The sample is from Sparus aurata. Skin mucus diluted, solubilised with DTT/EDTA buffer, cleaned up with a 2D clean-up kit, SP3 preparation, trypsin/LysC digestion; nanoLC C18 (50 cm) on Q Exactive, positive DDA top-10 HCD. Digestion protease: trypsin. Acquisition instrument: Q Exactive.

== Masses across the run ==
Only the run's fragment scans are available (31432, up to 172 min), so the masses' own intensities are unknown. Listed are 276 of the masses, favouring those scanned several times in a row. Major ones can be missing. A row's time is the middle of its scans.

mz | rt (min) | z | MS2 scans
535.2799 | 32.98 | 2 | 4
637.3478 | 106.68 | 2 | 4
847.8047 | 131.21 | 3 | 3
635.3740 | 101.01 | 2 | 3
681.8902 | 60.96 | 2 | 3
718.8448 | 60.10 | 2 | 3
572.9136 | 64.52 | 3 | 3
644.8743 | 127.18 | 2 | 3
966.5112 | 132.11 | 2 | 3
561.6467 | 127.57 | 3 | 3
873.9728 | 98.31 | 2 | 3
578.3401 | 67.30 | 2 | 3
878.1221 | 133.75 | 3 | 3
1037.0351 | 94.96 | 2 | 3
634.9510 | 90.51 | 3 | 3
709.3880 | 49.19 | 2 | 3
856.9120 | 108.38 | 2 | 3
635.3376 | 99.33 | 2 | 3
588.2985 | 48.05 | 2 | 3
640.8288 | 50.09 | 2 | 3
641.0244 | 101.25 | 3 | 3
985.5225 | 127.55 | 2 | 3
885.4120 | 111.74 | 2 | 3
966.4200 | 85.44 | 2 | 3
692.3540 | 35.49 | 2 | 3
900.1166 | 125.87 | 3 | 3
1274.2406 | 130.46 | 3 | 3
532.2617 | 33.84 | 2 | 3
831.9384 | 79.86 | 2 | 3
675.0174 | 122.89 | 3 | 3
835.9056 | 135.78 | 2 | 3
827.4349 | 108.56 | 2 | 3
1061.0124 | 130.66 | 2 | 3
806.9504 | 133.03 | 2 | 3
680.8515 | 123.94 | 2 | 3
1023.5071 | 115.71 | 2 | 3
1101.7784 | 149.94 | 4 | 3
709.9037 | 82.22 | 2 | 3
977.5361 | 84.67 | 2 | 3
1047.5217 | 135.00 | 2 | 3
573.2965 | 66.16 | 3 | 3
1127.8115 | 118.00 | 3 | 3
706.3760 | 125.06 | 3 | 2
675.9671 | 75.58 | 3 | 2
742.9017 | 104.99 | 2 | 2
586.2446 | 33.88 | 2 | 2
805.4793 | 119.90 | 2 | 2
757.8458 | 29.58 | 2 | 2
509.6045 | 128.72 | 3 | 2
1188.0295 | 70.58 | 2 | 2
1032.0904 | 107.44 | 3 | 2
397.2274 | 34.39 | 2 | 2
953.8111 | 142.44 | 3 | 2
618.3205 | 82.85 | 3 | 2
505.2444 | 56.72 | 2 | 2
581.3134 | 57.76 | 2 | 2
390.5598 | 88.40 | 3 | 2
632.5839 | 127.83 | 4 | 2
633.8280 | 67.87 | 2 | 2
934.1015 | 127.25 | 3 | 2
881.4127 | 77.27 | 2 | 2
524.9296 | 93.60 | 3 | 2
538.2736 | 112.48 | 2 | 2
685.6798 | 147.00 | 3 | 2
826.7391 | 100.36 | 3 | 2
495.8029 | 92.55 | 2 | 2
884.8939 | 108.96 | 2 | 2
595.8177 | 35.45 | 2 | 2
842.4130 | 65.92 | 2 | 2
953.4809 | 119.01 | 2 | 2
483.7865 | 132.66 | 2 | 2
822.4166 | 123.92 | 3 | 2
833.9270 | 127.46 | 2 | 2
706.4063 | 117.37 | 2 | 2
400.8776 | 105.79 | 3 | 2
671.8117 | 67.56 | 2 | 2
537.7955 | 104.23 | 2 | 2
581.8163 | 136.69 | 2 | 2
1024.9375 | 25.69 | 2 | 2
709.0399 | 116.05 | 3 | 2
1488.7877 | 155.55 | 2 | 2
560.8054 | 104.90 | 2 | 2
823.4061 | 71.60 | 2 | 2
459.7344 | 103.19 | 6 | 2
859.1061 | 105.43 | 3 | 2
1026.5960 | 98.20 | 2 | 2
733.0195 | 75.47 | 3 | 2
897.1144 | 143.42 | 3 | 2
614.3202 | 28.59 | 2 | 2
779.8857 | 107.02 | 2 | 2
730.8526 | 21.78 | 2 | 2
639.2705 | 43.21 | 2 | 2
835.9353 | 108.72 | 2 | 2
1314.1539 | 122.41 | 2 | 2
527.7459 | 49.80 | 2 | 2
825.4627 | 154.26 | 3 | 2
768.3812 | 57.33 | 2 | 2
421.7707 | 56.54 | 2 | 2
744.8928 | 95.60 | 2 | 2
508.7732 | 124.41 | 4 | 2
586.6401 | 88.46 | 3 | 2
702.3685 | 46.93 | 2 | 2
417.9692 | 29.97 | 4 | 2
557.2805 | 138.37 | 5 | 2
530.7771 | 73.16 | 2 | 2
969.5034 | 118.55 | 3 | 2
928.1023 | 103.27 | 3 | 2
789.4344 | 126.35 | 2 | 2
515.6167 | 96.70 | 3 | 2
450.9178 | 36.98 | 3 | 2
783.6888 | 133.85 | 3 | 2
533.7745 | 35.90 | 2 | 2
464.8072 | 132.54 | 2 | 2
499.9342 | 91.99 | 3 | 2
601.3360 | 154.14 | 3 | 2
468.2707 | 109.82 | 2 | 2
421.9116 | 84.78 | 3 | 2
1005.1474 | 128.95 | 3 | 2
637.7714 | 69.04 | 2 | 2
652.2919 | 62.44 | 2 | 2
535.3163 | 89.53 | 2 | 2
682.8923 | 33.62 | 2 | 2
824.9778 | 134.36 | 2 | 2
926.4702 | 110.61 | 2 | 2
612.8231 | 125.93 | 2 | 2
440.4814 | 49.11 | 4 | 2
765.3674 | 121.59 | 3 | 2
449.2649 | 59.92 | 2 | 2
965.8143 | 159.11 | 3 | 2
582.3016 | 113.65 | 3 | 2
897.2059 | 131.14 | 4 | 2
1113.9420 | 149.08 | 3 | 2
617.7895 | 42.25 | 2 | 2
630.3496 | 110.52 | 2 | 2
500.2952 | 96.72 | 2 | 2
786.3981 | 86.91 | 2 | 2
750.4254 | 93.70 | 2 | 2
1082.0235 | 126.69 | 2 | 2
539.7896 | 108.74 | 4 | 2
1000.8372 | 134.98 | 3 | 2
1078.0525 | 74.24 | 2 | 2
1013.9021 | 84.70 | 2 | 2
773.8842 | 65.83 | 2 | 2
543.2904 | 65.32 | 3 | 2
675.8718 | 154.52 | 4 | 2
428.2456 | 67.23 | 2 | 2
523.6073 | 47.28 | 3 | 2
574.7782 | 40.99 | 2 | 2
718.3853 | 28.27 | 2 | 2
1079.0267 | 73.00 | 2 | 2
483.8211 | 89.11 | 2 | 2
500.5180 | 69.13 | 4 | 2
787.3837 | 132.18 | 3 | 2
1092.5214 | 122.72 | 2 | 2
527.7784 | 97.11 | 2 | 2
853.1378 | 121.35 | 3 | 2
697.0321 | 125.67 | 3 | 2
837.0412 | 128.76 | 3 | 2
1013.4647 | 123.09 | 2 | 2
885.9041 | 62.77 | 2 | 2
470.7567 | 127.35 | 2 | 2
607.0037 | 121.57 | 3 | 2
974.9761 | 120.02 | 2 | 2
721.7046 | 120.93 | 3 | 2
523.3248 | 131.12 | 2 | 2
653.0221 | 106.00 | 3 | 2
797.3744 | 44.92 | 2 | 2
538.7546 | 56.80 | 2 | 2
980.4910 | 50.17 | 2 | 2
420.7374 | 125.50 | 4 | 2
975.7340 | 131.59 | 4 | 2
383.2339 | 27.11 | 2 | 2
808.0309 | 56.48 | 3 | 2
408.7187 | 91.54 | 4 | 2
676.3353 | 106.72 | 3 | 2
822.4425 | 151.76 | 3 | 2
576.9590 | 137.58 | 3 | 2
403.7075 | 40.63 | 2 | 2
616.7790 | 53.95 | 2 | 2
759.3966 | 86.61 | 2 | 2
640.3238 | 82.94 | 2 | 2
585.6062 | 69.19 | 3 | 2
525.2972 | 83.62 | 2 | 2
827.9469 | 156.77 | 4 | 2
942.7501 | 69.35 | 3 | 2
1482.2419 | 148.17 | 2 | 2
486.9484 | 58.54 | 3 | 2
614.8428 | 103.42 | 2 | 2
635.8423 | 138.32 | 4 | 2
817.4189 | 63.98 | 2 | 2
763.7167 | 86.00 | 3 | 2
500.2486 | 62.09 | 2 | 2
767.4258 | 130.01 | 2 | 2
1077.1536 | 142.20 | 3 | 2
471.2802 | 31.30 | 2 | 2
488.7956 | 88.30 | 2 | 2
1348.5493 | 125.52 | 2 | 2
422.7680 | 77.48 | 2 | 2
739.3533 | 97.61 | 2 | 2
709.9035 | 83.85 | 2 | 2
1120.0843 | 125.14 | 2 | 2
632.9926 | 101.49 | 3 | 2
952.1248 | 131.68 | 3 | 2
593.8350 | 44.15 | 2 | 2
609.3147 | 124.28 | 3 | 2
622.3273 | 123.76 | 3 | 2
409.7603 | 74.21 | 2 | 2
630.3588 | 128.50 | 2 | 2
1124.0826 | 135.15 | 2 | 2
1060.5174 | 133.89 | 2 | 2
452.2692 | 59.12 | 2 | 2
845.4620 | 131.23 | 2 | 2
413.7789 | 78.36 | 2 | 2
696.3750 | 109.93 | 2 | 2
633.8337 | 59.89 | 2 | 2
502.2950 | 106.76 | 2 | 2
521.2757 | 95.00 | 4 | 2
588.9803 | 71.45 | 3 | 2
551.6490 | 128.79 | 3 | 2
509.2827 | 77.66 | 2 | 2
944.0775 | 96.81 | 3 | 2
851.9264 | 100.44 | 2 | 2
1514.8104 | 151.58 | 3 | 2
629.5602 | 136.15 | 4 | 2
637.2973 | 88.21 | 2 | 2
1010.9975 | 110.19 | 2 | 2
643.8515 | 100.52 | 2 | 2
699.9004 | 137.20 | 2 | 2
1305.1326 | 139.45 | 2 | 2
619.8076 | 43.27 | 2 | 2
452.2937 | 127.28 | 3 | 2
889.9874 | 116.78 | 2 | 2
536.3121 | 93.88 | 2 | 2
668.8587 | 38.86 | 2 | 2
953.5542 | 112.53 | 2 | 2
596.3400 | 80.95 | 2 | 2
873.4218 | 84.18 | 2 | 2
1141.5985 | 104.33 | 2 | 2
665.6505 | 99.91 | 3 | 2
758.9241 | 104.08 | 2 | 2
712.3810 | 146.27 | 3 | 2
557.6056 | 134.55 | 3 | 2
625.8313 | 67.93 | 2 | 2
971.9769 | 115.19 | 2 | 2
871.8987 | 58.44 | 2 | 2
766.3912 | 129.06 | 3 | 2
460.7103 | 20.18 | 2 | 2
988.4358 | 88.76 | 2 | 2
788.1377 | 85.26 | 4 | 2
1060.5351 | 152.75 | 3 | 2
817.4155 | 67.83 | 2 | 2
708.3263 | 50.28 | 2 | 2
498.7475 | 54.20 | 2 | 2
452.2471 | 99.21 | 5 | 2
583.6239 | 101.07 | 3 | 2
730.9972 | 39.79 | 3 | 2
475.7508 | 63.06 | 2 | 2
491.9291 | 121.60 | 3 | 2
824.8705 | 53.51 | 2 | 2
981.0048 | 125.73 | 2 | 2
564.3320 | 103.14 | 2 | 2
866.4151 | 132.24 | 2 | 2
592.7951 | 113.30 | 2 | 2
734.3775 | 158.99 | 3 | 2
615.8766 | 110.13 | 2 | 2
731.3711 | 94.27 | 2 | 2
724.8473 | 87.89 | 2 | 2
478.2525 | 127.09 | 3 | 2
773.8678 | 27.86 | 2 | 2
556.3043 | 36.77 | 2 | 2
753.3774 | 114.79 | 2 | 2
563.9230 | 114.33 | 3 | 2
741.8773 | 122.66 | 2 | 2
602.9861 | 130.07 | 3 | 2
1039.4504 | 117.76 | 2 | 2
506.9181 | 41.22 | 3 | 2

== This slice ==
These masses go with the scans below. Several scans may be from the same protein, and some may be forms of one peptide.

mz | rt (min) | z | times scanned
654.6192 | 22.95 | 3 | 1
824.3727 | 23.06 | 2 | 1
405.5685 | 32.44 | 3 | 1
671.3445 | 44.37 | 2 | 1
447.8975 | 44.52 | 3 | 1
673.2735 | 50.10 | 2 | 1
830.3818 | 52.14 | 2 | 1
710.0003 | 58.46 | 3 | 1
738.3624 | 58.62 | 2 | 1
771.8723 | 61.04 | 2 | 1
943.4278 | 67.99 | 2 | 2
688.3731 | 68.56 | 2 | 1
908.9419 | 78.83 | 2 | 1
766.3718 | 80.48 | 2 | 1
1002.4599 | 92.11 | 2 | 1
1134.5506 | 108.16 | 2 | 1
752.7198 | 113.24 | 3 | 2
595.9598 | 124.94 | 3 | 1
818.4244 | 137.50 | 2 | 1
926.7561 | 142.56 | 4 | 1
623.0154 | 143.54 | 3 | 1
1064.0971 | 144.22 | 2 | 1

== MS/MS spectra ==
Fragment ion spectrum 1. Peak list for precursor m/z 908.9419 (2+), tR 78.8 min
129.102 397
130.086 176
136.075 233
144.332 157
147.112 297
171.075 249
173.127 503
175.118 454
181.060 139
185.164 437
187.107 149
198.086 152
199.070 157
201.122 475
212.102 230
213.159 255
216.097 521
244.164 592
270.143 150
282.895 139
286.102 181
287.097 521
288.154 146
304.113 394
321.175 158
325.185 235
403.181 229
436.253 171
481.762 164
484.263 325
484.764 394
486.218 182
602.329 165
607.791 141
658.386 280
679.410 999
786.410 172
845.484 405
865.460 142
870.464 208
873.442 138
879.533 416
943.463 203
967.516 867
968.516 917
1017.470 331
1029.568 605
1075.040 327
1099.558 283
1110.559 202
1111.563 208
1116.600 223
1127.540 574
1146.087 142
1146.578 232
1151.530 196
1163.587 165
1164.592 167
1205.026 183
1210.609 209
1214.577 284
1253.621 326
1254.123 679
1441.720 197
Ions assigned: y1+ (147.112); y2+ (244.164); y6+ (679.410); y8+ (943.463); y10+ (1127.540); y11+ (1214.577); y11++ (607.791); b2+ (201.122); b3+ (288.154); y1-H2O+ (129.102); y1-NH3+ (130.086); y8-H3PO4+ (845.484); y10-H3PO4+ (1029.568); y11-H3PO4+ (1116.600); b3-H2O+ (270.143); b5-H2O+ (486.218); a2+ (173.127); int(STD-H2O) (286.102); int(STD) (304.113); int(STDV) (403.181); int(PPLQ) (436.253)
Suggested sequence: SISTDVSPSPS[+79.9663]PPLQPK [0.98]

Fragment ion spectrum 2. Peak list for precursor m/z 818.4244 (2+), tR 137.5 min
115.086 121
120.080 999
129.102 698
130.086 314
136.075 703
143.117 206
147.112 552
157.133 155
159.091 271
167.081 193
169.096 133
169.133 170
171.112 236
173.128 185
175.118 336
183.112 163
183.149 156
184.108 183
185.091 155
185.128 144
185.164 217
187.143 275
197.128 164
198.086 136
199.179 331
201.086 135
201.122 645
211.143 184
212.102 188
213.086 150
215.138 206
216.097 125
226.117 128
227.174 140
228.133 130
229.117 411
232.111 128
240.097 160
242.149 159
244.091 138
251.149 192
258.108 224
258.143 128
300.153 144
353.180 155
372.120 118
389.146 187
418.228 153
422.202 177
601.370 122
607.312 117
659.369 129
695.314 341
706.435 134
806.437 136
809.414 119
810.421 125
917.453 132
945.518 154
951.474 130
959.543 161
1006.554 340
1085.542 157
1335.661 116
Ions assigned: y1+ (147.112); y4+ (418.228); y6+ (659.369); y7+ (806.437); y9+ (1006.554); b3+ (389.146); y1-H2O+ (129.102); y1-NH3+ (130.086); y2-H2O+ (258.143); b3-NH3+ (372.120); a2+ (232.111); precursor-H2O++ (809.414); imm F (120.080)
Suggested sequence: QMEQISLFLQAAEK [0.85]

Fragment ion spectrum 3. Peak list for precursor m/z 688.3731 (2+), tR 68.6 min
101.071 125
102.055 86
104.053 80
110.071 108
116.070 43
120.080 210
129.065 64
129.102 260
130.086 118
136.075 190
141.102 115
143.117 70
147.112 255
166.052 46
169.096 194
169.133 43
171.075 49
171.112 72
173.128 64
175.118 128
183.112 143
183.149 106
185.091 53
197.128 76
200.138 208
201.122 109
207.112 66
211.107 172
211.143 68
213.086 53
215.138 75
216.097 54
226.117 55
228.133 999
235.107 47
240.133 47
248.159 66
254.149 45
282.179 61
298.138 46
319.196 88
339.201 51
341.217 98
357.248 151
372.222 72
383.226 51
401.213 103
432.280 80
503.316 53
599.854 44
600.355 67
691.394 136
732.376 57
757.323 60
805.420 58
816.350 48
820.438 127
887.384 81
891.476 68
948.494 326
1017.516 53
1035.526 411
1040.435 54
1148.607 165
Ions assigned: y1+ (147.112); y2+ (248.159); y3+ (319.196); y4+ (432.280); y5+ (503.316); y7+ (691.394); y8+ (820.438); y9+ (891.476); y10+ (948.494); y11+ (1035.526); y12+ (1148.607); b2+ (228.133); b3+ (341.217); y1-H2O+ (129.102); y1-NH3+ (130.086); y11-H2O+ (1017.516); b2-NH3+ (211.107); a2+ (200.138); int(GA-CO) (101.071); int(GA) (129.065); int(LS-CO) (173.128); int(LS-H2O) (183.112); int(LS) (201.122); int(SGA) (216.097); imm E (102.055)
Suggested sequence: INLSGAESTALATK [0.99]

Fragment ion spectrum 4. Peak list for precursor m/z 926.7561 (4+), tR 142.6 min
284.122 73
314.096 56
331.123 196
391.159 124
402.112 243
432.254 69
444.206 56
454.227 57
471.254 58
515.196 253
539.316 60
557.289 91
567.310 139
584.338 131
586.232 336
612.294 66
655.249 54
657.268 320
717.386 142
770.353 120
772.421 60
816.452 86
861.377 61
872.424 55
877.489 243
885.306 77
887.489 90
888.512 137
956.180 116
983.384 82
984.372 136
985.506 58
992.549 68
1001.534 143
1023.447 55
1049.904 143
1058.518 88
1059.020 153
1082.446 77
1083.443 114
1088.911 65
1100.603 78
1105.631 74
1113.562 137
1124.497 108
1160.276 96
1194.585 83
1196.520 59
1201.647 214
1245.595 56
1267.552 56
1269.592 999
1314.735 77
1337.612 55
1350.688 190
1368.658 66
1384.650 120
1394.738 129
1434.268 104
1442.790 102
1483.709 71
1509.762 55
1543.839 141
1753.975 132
Ions assigned: y3+ (432.254); y6+ (717.386); y7+ (816.452); y8+ (887.489); y9+ (1001.534); y10+ (1100.603); y11+ (1201.647); y12+ (1314.735); y14+ (1442.790); y15+ (1543.839); y15++ (772.421); y17+ (1753.975); y17++ (877.489); y26+++ (956.180); y29+++ (1049.904); b5+ (557.289); int(DPA) (284.122); int(SQD) (331.123); int(LSQD) (444.206)
Suggested sequence: ILSQDPALPNDRLFEIQPITGAITVNAVGLDREK [0.90]

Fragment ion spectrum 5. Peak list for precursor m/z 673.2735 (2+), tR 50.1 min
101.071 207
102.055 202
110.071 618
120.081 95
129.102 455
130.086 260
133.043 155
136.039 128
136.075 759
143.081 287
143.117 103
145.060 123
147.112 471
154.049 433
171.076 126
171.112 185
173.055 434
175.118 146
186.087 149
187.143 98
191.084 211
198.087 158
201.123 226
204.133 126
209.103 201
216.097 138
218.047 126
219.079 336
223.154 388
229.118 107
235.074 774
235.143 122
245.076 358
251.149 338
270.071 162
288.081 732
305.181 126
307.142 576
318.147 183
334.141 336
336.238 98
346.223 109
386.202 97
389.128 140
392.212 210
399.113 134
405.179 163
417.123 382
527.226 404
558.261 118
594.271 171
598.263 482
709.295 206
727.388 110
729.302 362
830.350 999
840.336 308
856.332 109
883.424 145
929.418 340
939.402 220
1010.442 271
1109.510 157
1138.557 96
Ions assigned: y1+ (147.112); y2+ (307.142); y4+ (527.226); y5+ (598.263); y6+ (729.302); y7+ (830.350); y8+ (929.418); b2+ (173.055); b3+ (288.081); b4+ (417.123); y1-H2O+ (129.102); y1-NH3+ (130.086); b3-H2O+ (270.071); b4-H2O+ (399.113); a2+ (145.060); a4+ (389.128); imm E (102.055); imm C(cam) (133.043); imm Y (136.075)
Suggested sequence: DGDEVTMAGYC[+57.0215]K [0.99]
Likely interfering peptide: SM[+15.9949]VAVMDSDSTGK, 2+, precursor 672.29. Ions: y2+ (204.133); b2+ (235.074); y3+ (305.181); b3+ (334.141); y4+ (392.212); b4+ (405.179); y6+ (594.271); y7+ (709.295); y8+ (840.336); y9+ (939.402); y10+ (1010.442); y11+ (1109.510)

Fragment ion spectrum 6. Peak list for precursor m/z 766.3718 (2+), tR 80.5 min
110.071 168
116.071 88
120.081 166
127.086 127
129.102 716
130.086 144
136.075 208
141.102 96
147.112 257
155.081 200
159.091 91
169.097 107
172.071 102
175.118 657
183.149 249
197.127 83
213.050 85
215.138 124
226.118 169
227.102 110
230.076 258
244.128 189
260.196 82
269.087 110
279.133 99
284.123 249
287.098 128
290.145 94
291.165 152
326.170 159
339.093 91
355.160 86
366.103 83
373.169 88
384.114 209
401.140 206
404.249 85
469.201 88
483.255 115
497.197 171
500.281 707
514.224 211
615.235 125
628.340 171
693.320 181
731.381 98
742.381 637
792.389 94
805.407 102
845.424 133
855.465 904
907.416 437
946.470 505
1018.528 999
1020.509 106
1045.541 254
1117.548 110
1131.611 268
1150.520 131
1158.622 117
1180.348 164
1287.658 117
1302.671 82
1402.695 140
Ions assigned: y1+ (175.118); y2+ (290.145); y4+ (500.281); y5+ (628.340); y6+ (742.381); y7+ (855.465); y8+ (1018.528); y9+ (1131.611); y11+ (1302.671); b2+ (230.076); b3+ (287.098); b4+ (401.140); b5+ (514.224); y4-NH3+ (483.255); b2-NH3+ (213.050); b3-H2O+ (269.087); b4-NH3+ (384.114); b5-NH3+ (497.197); int(NG) (172.071); int(QP) (226.118); int(PLD) (326.170); imm Y (136.075)
Suggested sequence: DNGNLYLNQPLDR [0.90]

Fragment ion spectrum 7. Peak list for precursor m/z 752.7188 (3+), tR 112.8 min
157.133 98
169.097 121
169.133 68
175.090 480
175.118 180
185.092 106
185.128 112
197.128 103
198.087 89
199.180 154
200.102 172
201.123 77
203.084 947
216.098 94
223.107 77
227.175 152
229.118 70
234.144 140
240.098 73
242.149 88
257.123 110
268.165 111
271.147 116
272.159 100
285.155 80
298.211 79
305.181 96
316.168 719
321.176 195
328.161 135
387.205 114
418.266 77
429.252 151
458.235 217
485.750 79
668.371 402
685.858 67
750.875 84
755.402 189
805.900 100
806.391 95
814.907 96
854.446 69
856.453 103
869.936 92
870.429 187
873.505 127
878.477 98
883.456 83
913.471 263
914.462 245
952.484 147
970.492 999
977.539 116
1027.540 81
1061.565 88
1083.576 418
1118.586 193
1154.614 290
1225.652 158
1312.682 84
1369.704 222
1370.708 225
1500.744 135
Ions assigned: y2+ (234.144); y3+ (321.176); y4+ (458.235); y6+ (668.371); y7+ (755.402); y8+ (856.453); y9+ (913.471); y10+ (970.492); y10++ (485.750); y11+ (1083.576); y12+ (1154.614); y13+ (1225.652); y14+ (1312.682); y15+ (1369.704); y16+ (1500.744); y16++ (750.875); y17++ (814.907); y21++ (1027.540); b2+ (203.084); b3+ (316.168); b4+ (429.252); y10-H2O+ (952.484); y17-H2O++ (805.900); y17-NH3++ (806.391); y18-H2O++ (869.936); a2+ (175.090); int(LA-CO) (157.133); int(SP) (185.092); int(LA) (185.128); int(GSA-H2O) (198.087); int(LL-CO) (199.180); int(AQ) (200.102); int(GSA) (216.098); int(LL) (227.175); int(ALG) (242.149); int(QQ) (257.123); int(LLA) (298.211); int(AQQ) (328.161); y15+ M+1 (1370.708)
Suggested sequence: AMLLAQQMGSAALGGTSPLHSSK [0.99]

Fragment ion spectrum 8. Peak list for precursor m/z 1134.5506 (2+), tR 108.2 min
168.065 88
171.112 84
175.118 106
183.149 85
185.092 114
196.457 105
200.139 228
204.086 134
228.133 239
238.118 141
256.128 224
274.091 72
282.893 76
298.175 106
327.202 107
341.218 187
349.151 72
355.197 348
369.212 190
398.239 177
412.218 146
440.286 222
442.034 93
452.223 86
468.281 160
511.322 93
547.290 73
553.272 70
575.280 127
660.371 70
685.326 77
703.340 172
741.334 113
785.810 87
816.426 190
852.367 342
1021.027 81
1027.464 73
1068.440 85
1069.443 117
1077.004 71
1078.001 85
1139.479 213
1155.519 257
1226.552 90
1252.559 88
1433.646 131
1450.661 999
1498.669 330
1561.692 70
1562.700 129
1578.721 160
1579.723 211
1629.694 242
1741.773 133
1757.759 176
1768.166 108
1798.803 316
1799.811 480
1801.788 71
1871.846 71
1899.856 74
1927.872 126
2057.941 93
Ions assigned: y1+ (175.118); y4+ (452.223); y5+ (553.272); y7+ (741.334); y10+ (1027.464); y12+ (1155.519); y13+ (1226.552); y16+ (1498.669); y17+ (1629.694); y18+ (1757.759); y20+ (1927.872); b2+ (228.133); b3+ (341.218); b4+ (398.239); b5+ (511.322); a2+ (200.139)
Suggested sequence: NIIGLQMGTNAGASQAGMTGYGR [0.99]

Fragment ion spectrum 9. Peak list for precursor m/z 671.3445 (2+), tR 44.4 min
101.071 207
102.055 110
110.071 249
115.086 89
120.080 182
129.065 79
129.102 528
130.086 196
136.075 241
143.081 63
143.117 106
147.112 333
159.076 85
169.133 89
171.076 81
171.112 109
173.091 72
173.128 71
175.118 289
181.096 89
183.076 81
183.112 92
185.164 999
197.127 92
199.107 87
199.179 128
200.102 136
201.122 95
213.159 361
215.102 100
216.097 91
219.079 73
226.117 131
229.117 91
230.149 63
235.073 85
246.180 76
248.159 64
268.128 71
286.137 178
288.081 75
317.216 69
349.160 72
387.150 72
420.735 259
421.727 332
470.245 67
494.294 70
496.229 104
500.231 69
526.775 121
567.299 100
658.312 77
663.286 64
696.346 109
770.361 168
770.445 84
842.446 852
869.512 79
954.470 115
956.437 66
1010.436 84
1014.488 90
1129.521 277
Ions assigned: y1+ (147.112); y2+ (246.180); y4+ (494.294); y8+ (842.446); y8++ (421.727); y10+ (1014.488); y11+ (1129.521); b2+ (213.159); b5+ (500.231); y1-H2O+ (129.102); y1-NH3+ (130.086); a2+ (185.164); int(TV-CO) (173.128); int(TV-H2O) (183.112); int(TV) (201.122); int(VD) (215.102); int(DGD) (288.081); int(PGGH) (349.160); int(VDGD) (387.150); int(PGGHF) (496.229); imm H (110.071); imm F (120.080)
Suggested sequence: IVDGDPGGHFTVK [0.99]

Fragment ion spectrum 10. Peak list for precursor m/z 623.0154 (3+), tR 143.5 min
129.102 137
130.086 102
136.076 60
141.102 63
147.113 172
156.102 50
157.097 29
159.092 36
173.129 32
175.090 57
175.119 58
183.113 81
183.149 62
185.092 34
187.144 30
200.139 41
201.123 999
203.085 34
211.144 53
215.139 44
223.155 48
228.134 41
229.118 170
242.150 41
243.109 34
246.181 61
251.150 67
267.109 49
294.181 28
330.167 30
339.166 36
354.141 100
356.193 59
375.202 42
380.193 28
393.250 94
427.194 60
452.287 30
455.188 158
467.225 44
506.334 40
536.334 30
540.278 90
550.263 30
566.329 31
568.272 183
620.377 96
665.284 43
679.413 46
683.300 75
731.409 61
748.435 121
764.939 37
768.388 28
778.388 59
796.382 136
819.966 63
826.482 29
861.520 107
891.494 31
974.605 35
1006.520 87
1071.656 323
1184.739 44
Ions assigned: y1+ (147.113); y2+ (246.181); y3+ (393.250); y4+ (506.334); y5+ (620.377); y6+ (748.435); y7+ (861.520); y8+ (974.605); y9+ (1071.656); y9++ (536.334); y10+ (1184.739); y14++ (819.966); b2+ (229.118); b3+ (330.167); b6+ (683.300); b7+ (796.382); b9+ (1006.520); y1-H2O+ (129.102); y1-NH3+ (130.086); y6-NH3+ (731.409); b6-H2O+ (665.284); a2+ (201.123); a7+ (768.388); int(LP-CO) (183.149); int(LT-CO) (187.144); int(NI-CO) (200.139); int(LP) (211.144); int(LT) (215.139); int(HL-CO) (223.155); int(NI) (228.134); int(LQ) (242.150); int(QN) (243.109); int(HL) (251.150); int(EH) (267.109); int(SEH) (354.141); int(LQN) (356.193); int(NIF) (375.202); int(EHL) (380.193); int(PLLQ) (452.287); int(TSEH) (455.188); int(SEHL) (467.225); int(PLLQN) (566.329); int(PLLQNI) (679.413)
Suggested sequence: DLTSEHLPLLQNIFVK [0.99]

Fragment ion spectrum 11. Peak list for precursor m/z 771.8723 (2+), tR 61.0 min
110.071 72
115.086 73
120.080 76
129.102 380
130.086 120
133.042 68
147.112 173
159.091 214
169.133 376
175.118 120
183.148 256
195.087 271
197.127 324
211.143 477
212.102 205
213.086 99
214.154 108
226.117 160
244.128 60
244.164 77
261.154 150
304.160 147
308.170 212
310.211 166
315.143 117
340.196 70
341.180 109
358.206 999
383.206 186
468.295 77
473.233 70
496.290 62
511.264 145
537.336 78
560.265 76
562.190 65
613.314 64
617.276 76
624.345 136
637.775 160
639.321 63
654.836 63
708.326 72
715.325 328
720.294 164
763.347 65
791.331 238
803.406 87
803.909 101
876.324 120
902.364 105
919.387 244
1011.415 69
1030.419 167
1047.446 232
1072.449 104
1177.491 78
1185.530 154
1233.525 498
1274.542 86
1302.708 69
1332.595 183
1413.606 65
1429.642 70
Ions assigned: y1+ (147.112); y2+ (261.154); y3+ (358.206); y4+ (473.233); y5+ (560.265); y6+ (720.294); y7+ (791.331); y8+ (919.387); y9+ (1047.446); y10+ (1233.525); y11+ (1332.595); y12+ (1429.642); y12++ (715.325); b2+ (211.143); b3+ (310.211); b4+ (496.290); b5+ (624.345); b10+ (1185.530); y1-H2O+ (129.102); y1-NH3+ (130.086); y2-NH3+ (244.128); y3-H2O+ (340.196); y3-NH3+ (341.180); y8-NH3+ (902.364); y9-NH3+ (1030.419); a2+ (183.148); a4+ (468.295); int(PV-CO) (169.133); int(PV) (197.127); int(PN) (212.102); int(DP) (213.086); int(WQ) (315.143); int(PVW) (383.206); int(PVWQ) (511.264); int(PVWQQ) (639.321); imm C(cam) (133.042); imm W (159.091)
Suggested sequence: IPVWQQAC[+57.0215]SDPNK [0.99]

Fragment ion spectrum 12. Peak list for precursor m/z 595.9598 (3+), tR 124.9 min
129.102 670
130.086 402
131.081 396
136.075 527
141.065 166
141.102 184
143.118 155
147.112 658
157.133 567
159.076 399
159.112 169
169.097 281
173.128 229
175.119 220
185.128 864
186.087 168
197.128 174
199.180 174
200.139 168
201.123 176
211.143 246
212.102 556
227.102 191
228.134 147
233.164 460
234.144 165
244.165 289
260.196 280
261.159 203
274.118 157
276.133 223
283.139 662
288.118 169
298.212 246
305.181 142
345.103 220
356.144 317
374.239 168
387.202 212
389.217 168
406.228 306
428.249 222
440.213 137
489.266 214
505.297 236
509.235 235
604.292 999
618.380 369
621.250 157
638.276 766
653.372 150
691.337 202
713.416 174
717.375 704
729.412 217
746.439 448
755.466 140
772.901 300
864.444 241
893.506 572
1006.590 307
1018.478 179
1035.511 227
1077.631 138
Ions assigned: y1+ (147.112); y2+ (260.196); y3+ (374.239); y4+ (489.266); y5+ (604.292); y6+ (717.375); y7+ (864.444); y9+ (1035.511); b2+ (169.097); b3+ (283.139); b5+ (509.235); b6+ (638.276); y1-H2O+ (129.102); y1-NH3+ (130.086); y9-NH3+ (1018.478); b6-NH3+ (621.250); a2+ (141.102); int(DDN) (345.103); int(PEE) (356.144)
Suggested sequence: PANPEEIGNFIDDNLK [0.99]

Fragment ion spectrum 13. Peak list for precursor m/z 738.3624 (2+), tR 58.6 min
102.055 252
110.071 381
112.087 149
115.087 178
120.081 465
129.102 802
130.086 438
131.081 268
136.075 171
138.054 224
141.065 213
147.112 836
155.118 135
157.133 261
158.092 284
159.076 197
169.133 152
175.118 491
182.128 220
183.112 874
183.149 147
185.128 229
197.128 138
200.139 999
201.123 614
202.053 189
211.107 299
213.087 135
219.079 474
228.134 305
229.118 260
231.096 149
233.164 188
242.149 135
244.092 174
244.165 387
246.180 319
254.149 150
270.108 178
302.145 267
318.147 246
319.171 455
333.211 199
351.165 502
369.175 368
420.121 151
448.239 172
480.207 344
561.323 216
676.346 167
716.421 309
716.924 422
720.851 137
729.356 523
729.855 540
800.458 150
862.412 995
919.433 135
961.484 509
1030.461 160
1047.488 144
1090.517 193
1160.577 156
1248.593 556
Ions assigned: y1+ (147.112); y2+ (246.180); y3+ (333.211); y4+ (448.239); y5+ (561.323); y6+ (676.346); y8+ (862.412); y9+ (961.484); y10+ (1090.517); y12+ (1248.593); b2+ (228.134); y1-H2O+ (129.102); y1-NH3+ (130.086); b2-NH3+ (211.107); b4-NH3+ (369.175); a2+ (200.139); precursor-H2O++ (729.356); precursor-NH3++ (729.855); imm E (102.055)
Suggested sequence: QVGTEVGEDIDSVK [0.99]

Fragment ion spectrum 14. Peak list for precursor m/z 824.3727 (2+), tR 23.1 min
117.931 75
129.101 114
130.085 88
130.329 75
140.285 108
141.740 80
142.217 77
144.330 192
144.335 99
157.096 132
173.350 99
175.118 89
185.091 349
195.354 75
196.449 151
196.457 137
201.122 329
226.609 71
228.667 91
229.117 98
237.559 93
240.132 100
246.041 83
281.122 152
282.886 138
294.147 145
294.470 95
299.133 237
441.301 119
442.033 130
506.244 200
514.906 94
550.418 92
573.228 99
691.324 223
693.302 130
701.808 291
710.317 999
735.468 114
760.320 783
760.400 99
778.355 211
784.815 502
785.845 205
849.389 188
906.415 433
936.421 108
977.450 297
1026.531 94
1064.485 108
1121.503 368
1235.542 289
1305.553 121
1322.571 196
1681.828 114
Ions assigned: y4+ (506.244); y6+ (691.324); y7+ (778.355); y8+ (849.389); y9+ (906.415); y10+ (977.450); y11+ (1064.485); y12+ (1121.503); y13+ (1235.542); y14+ (1322.571); y15++ (710.317); b2+ (229.117); y1-H2O+ (129.101); y1-NH3+ (130.085); y14-NH3+ (1305.553); y15-NH3++ (701.808); a2+ (201.122); int(PS-CO) (157.096); int(PS) (185.091); int(PSN-H2O) (281.122); int(PSN) (299.133)
Suggested sequence: DLPSNGSAGASGQTEEK [0.99]

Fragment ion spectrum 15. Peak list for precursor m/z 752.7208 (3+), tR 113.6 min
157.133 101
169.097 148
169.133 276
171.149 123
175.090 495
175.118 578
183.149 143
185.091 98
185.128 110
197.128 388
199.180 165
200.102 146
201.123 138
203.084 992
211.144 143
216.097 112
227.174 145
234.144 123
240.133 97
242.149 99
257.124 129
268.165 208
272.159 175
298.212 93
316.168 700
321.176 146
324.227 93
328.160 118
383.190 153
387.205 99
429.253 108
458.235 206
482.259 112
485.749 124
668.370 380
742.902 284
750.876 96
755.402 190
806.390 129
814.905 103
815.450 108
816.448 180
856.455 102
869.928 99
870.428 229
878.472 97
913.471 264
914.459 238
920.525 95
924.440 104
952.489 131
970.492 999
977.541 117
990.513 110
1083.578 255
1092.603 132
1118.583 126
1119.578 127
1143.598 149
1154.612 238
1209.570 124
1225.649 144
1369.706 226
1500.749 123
The same precursor as scan 7. The peaks in common include scan 7's y10++, y11+, y12+, y13+, y15+, y16+, y16++ and y17++.
Ions assigned: y2+ (234.144); y3+ (321.176); y4+ (458.235); y6+ (668.370); y7+ (755.402); y8+ (856.455); y9+ (913.471); y10+ (970.492); y10++ (485.749); y11+ (1083.578); y12+ (1154.612); y13+ (1225.649); y15+ (1369.706); y16+ (1500.749); y16++ (750.876); y17++ (814.905); y19++ (914.459); b2+ (203.084); b3+ (316.168); b4+ (429.253); y10-H2O+ (952.489); y17-NH3++ (806.390); y18-H2O++ (869.928); a2+ (175.090); int(LA-CO) (157.133); int(PL-CO) (183.149); int(SP) (185.091); int(LA) (185.128); int(LL-CO) (199.180); int(AQ) (200.102); int(PL) (211.144); int(GSA) (216.097); int(LL) (227.174); int(ALG) (242.149); int(QQ) (257.124); int(LLA) (298.212); int(AQQ) (328.160)
Suggested sequence: AMLLAQQMGSAALGGTSPLHSSK [0.99]

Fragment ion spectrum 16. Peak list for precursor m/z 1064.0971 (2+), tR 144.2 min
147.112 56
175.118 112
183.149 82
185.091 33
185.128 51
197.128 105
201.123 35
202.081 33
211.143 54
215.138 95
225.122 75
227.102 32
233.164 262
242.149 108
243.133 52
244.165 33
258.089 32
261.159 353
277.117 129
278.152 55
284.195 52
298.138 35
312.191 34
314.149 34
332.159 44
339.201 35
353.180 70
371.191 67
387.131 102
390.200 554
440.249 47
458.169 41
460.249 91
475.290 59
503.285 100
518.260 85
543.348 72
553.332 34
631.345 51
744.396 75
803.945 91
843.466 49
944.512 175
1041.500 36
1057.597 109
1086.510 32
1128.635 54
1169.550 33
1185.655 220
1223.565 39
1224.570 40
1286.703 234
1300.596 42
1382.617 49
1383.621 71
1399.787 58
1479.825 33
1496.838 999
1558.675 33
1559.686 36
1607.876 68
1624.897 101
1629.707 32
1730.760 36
Ions assigned: y1+ (175.118); y4+ (460.249); y7+ (744.396); y8+ (843.466); y9+ (944.512); y10+ (1057.597); y11+ (1128.635); y12+ (1185.655); y13+ (1286.703); y14+ (1399.787); y15+ (1496.838); y16+ (1624.897); b2+ (261.159); b3+ (390.200); b4+ (503.285); b5+ (631.345); y16-NH3+ (1607.876); y16-H2O++ (803.945); b14-H2O+ (1479.825); a2+ (233.164); a4+ (475.290); int(PI-CO) (183.149); int(AI) (185.128); int(IT-H2O) (197.128); int(TV) (201.123); int(PI) (211.143); int(IT) (215.138); int(EI-H2O) (225.122); int(IQ) (242.149); int(EI) (243.133); int(FE) (277.117); int(PIT) (312.191); int(IQP) (339.201); int(EIQ-H2O) (353.180); int(EIQ) (371.191); int(QPIT) (440.249); int(FEIQ) (518.260); int(PITGAI) (553.332)
Suggested sequence: LFEIQPITGAITVNAVGLDR [0.99]

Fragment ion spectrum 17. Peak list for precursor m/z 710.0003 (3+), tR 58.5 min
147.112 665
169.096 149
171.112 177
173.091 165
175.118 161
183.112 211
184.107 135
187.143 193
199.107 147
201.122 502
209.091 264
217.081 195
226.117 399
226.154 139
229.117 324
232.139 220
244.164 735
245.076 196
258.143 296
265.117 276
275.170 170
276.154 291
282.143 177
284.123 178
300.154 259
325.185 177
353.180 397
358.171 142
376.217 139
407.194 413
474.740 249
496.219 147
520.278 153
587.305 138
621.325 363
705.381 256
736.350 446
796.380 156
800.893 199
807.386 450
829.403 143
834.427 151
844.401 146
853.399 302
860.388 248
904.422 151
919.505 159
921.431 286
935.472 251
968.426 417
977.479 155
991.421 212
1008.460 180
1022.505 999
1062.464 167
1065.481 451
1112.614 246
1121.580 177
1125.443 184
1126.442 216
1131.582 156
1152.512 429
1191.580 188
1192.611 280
Ions assigned: y1+ (147.112); y2+ (276.154); y3+ (407.194); y4+ (520.278); y5+ (621.325); y6+ (736.350); y7+ (807.386); y8+ (921.431); y9+ (1008.460); y10+ (1065.481); y11+ (1152.512); b3+ (358.171); b7+ (829.403); y2-H2O+ (258.143); y9-NH3++ (496.219); b2-NH3+ (226.117)
Suggested sequence: NKDKVDEFSGSNADTLMEK [0.99]

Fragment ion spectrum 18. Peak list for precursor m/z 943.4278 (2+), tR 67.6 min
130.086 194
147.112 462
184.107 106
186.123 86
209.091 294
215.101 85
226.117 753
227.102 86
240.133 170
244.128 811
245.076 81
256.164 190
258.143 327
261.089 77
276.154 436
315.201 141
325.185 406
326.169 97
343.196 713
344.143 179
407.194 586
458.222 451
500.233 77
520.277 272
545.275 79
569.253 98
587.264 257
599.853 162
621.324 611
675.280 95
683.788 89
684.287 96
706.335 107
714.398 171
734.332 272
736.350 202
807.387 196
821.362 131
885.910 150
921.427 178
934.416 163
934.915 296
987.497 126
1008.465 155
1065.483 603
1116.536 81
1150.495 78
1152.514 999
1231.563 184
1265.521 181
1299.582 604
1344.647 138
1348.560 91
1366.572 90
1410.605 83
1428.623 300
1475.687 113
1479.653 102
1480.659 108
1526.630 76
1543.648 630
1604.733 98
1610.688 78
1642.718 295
Relative to scan 17, this peptide measures about 242.14 Da lighter. Recurring here: scan 17's y4+, y5+, y6+, y7+, y8+, y9+, y10+ and y11+. Moved by the same mass: that scan's b7+ to 587.264 (b5+ here).
Ions assigned: y1+ (147.112); y2+ (276.154); y3+ (407.194); y4+ (520.277); y5+ (621.324); y6+ (736.350); y7+ (807.387); y8+ (921.427); y9+ (1008.465); y10+ (1065.483); y11+ (1152.514); y12+ (1299.582); y13+ (1428.623); y14+ (1543.648); y15+ (1642.718); y16++ (885.910); b2+ (244.128); b3+ (343.196); b4+ (458.222); b5+ (587.264); b6+ (734.332); b7+ (821.362); b11+ (1150.495); b12+ (1265.521); b13+ (1366.572); b13++ (683.788); b14+ (1479.653); b15+ (1610.688); y1-NH3+ (130.086); y2-H2O+ (258.143); y13-H2O+ (1410.605); y14-NH3+ (1526.630); b2-H2O+ (226.117); b2-NH3+ (227.102); b3-H2O+ (325.185); b3-NH3+ (326.169); b5-H2O+ (569.253); b13-H2O+ (1348.560); b13-NH3++ (675.280); a3+ (315.201); a6+ (706.335); precursor-H2O++ (934.416); precursor-NH3++ (934.915); int(VD) (215.101); int(DE) (245.076); int(ME) (261.089); int(VDE) (344.143); b13++ M+1 (684.287); b14+ M+1 (1480.659)
Suggested sequence: DKVDEFSGSNADTLMEK [0.99]

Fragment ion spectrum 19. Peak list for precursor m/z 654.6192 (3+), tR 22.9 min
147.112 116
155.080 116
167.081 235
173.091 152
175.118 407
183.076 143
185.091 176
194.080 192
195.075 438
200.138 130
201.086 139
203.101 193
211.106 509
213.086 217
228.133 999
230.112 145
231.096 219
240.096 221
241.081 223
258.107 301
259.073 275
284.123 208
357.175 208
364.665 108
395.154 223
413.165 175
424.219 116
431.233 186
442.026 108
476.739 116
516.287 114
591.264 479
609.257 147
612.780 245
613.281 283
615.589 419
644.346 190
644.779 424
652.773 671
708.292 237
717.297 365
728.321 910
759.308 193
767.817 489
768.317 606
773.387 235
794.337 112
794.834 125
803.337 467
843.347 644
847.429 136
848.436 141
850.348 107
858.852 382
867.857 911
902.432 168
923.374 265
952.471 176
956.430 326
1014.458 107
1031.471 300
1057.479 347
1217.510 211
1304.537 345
Ions assigned: y1+ (175.118); y3+ (431.233); y4+ (591.264); y5+ (728.321); y5++ (364.665); y6+ (843.347); y7+ (956.430); y8+ (1057.479); y9+ (1217.510); y9++ (609.257); y10+ (1304.537); y10++ (652.773); y11++ (717.297); y12++ (767.817); y13++ (803.337); y14++ (867.857); b2+ (228.133); b3+ (357.175); y11-H2O++ (708.292); y12-NH3++ (759.308); y13-H2O++ (794.337); y14-H2O++ (858.852); y15-NH3++ (923.374); b2-NH3+ (211.106); a2+ (200.138); int(AT-H2O) (155.080); int(AT) (173.091); int(EA-H2O) (183.076); int(EA) (201.086); int(TE-CO) (203.101); int(TE-H2O) (213.086); int(QE-CO) (230.112); int(TE) (231.096); int(QE-H2O) (240.096); int(QE) (258.107); y12++ M+1 (768.317); y13-H2O++ M+1 (794.834)
Suggested sequence: VQEATESC[+57.0215]TLDHC[+57.0215]QQR [0.99]

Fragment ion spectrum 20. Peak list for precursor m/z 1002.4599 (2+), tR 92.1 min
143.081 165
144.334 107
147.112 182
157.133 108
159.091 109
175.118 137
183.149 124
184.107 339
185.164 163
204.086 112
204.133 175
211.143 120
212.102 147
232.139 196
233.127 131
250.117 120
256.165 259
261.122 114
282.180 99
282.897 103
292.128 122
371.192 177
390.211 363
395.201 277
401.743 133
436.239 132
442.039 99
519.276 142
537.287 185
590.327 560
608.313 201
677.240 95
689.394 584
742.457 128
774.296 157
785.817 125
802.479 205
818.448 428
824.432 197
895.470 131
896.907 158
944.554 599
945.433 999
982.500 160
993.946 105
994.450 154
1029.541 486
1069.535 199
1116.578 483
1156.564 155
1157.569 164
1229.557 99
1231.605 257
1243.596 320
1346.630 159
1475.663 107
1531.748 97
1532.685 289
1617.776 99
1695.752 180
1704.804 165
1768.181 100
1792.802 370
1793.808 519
Ions assigned: y1+ (175.118); y2+ (232.139); y3+ (395.201); y5+ (608.313); y7+ (818.448); y9+ (1029.541); y10+ (1116.578); y11+ (1231.605); y12+ (1346.630); y13+ (1475.663); y14+ (1532.685); y15+ (1695.752); y16+ (1792.802); y16++ (896.907); y17++ (945.433); b2+ (212.102); b3-NH3+ (292.128); a2+ (184.107); precursor-NH3++ (993.946); int(PYGEDD) (677.240); precursor-NH3++ M+1 (994.450); y16+ M+1 (1793.808)
Suggested sequence: NPPYGEDDSPNPLNVYGR [0.99]

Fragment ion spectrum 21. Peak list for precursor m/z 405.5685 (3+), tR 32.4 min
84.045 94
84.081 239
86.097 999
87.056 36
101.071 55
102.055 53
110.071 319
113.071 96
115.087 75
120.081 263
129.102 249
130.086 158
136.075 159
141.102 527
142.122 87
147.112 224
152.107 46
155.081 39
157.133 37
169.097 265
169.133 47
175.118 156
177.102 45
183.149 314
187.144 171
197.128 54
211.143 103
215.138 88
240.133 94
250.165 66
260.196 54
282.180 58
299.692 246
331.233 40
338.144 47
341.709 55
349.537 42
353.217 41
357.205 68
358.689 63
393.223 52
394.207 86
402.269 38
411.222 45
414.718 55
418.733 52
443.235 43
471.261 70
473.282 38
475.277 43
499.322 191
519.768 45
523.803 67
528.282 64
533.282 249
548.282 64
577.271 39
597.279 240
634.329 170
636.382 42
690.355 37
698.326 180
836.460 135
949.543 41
Ions assigned: y1+ (147.112); y2+ (260.196); y3+ (331.233); y4+ (402.269); y5+ (499.322); y5++ (250.165); y6+ (636.382); y8+ (836.460); y8++ (418.733); y9+ (949.543); y9++ (475.277); y10++ (523.803); y10+++ (349.537); b2+ (169.097); b7++ (358.689); y1-H2O+ (129.102); y1-NH3+ (130.086); a2+ (141.102); int(PI-CO) (183.149); int(PI) (211.143); int(PAA) (240.133); int(API) (282.180); int(AEH) (338.144); int(APIA) (353.217); int(PIAE) (411.222); int(PIAEH) (548.282); imm E-H2O (84.045); imm K-NH3 (84.081); imm L/I (86.097); imm E (102.055); imm H (110.071)
Suggested sequence: PAPIAEHPAALK [0.99]

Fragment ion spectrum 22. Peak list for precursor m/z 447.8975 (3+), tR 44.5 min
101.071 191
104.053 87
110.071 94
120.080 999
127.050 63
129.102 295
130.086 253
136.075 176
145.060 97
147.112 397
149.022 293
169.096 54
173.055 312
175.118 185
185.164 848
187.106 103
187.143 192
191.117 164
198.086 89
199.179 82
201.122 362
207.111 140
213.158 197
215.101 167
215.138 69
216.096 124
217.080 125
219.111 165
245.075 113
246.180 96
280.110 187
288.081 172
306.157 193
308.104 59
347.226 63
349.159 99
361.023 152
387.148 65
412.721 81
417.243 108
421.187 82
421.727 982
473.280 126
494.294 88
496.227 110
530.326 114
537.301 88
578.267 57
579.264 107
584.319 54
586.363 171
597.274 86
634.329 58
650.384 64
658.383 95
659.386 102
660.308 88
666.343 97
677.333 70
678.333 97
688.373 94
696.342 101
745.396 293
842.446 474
Same neutral mass as scan 9, at another charge and at about the same time. Shared peaks include that scan's b2+, y1+, y2+, y4+, y8+ and y8++.
Ions assigned: y1+ (147.112); y2+ (246.180); y3+ (347.226); y4+ (494.294); y6+ (688.373); y7+ (745.396); y8+ (842.446); y8++ (421.727); b2+ (213.158); y1-H2O+ (129.102); y1-NH3+ (130.086); y8-H2O++ (412.721); a2+ (185.164); int(DG-CO) (145.060); int(DG) (173.055); int(VD-CO) (187.106); int(TV) (201.122); int(VD) (215.101); int(DGD) (288.081); int(PGGH) (349.159); int(VDGD) (387.148); int(PGGHF) (496.227); int(PGGHFT) (597.274); imm H (110.071); imm F (120.080)
Suggested sequence: IVDGDPGGHFTVK [0.99]

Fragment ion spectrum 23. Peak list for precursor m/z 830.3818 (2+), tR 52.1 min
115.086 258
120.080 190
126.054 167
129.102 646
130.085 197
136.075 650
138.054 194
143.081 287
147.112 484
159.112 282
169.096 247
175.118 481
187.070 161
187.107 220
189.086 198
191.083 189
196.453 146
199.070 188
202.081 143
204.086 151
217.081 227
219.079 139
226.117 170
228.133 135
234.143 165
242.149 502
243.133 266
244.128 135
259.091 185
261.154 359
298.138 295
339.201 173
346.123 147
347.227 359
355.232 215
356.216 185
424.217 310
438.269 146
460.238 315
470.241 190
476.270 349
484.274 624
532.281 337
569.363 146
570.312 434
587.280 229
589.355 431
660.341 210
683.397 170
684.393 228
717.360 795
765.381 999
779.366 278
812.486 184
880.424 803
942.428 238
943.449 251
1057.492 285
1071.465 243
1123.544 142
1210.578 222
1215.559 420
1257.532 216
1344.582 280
Ions assigned: y1+ (147.112); y2+ (261.154); y3+ (424.217); y4+ (587.280); y7+ (943.449); y8+ (1057.492); y10+ (1215.559); b2+ (187.107); y1-H2O+ (129.102); y1-NH3+ (130.085); y2-NH3+ (244.128); b2-H2O+ (169.096); b3-H2O+ (298.138); a2+ (159.112); int(SEE) (346.123); imm Y (136.075)
Suggested sequence: VSEEGTNLNEYYNK [0.99]
Likely interfering peptide: SNDSGEEYSTTWER, 2+, precursor 830.84. Ions: y1+ (175.118); b2+ (202.081); y6+ (779.366); y7+ (942.428); y8+ (1071.465); y10+ (1257.532)

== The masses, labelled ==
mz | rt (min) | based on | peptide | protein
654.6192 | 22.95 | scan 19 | VQEATESC[+57.0215]TLDHC[+57.0215]QQR | MAT2B
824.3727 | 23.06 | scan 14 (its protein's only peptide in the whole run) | DLPSNGSAGASGQTEEK | Opioid growth factor receptor (A0A671UXD7) (rests on one peptide)
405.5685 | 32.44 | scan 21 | PAPIAEHPAALK | LIM domain and actin-binding protein 1-like (A0A671YEX2)
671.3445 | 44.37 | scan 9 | IVDGDPGGHFTVK | CDH1
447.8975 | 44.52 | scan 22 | IVDGDPGGHFTVK | CDH1
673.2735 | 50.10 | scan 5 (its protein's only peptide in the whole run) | DGDEVTMAGYC[+57.0215]K | FAH (rests on one peptide)
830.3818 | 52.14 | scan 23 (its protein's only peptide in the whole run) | VSEEGTNLNEYYNK | TRIP4 (rests on one peptide)
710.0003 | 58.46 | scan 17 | NKDKVDEFSGSNADTLMEK | txnb
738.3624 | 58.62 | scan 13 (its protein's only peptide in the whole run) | QVGTEVGEDIDSVK | CCDC22 (rests on one peptide)
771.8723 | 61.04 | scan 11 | IPVWQQAC[+57.0215]SDPNK | BAIAP2
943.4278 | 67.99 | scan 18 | DKVDEFSGSNADTLMEK | txnb
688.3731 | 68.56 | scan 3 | INLSGAESTALATK | nup214
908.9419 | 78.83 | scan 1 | SISTDVSPSPS[+79.9663]PPLQPK | LIM domain and actin-binding protein 1-like (A0A671YEX2)
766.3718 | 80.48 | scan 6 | DNGNLYLNQPLDR | CDH1
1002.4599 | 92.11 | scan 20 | NPPYGEDDSPNPLNVYGR | MAT2B
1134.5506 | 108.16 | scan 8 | NIIGLQMGTNAGASQAGMTGYGR | TAGLN
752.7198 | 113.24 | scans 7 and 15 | AMLLAQQMGSAALGGTSPLHSSK | BAIAP2
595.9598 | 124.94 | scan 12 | PANPEEIGNFIDDNLK | CDH1
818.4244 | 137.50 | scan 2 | QMEQISLFLQAAEK | TAGLN
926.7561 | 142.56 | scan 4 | ILSQDPALPNDRLFEIQPITGAITVNAVGLDREK | CDH1
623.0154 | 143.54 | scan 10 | DLTSEHLPLLQNIFVK | DCPS
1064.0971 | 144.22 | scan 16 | LFEIQPITGAITVNAVGLDR | CDH1

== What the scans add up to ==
- Scans 1 and 21: 2 peptides of LIM domain and actin-binding protein 1-like (LOC115584052, A0A671YEX2). These scans cover residues 105-116 and 608-624 of its 668 residues.
- Scans 2 and 8: 2 peptides of Transgelin (TAGLN, A0A671X4V3). These scans cover residues 98-111 and 181-203 of its 212 residues.
- Scans 4, 6, 9, 12, 16 and 22: 5 peptides of Cadherin-1 (CDH1, A0A0E3DBY0). These scans cover residues 234-246, 327-360, 438-450 and 820-835 of its 902 residues.
- Scans 7, 11 and 15: 2 peptides of BAR/IMD domain-containing adapter protein 2 (BAIAP2, A0A671Z0D5). These scans cover residues 229-241 and 246-268 of its 555 residues.
- Scans 17 and 18: 2 peptides of Thioredoxin (txnb, A0A671UH17). These scans cover residues 85-103 of its 108 residues.
- Scans 19 and 20: 2 peptides of Methionine adenosyltransferase 2 subunit beta (MAT2B, A0A671TSU7). These scans cover residues 144-161 and 204-219 of its 335 residues.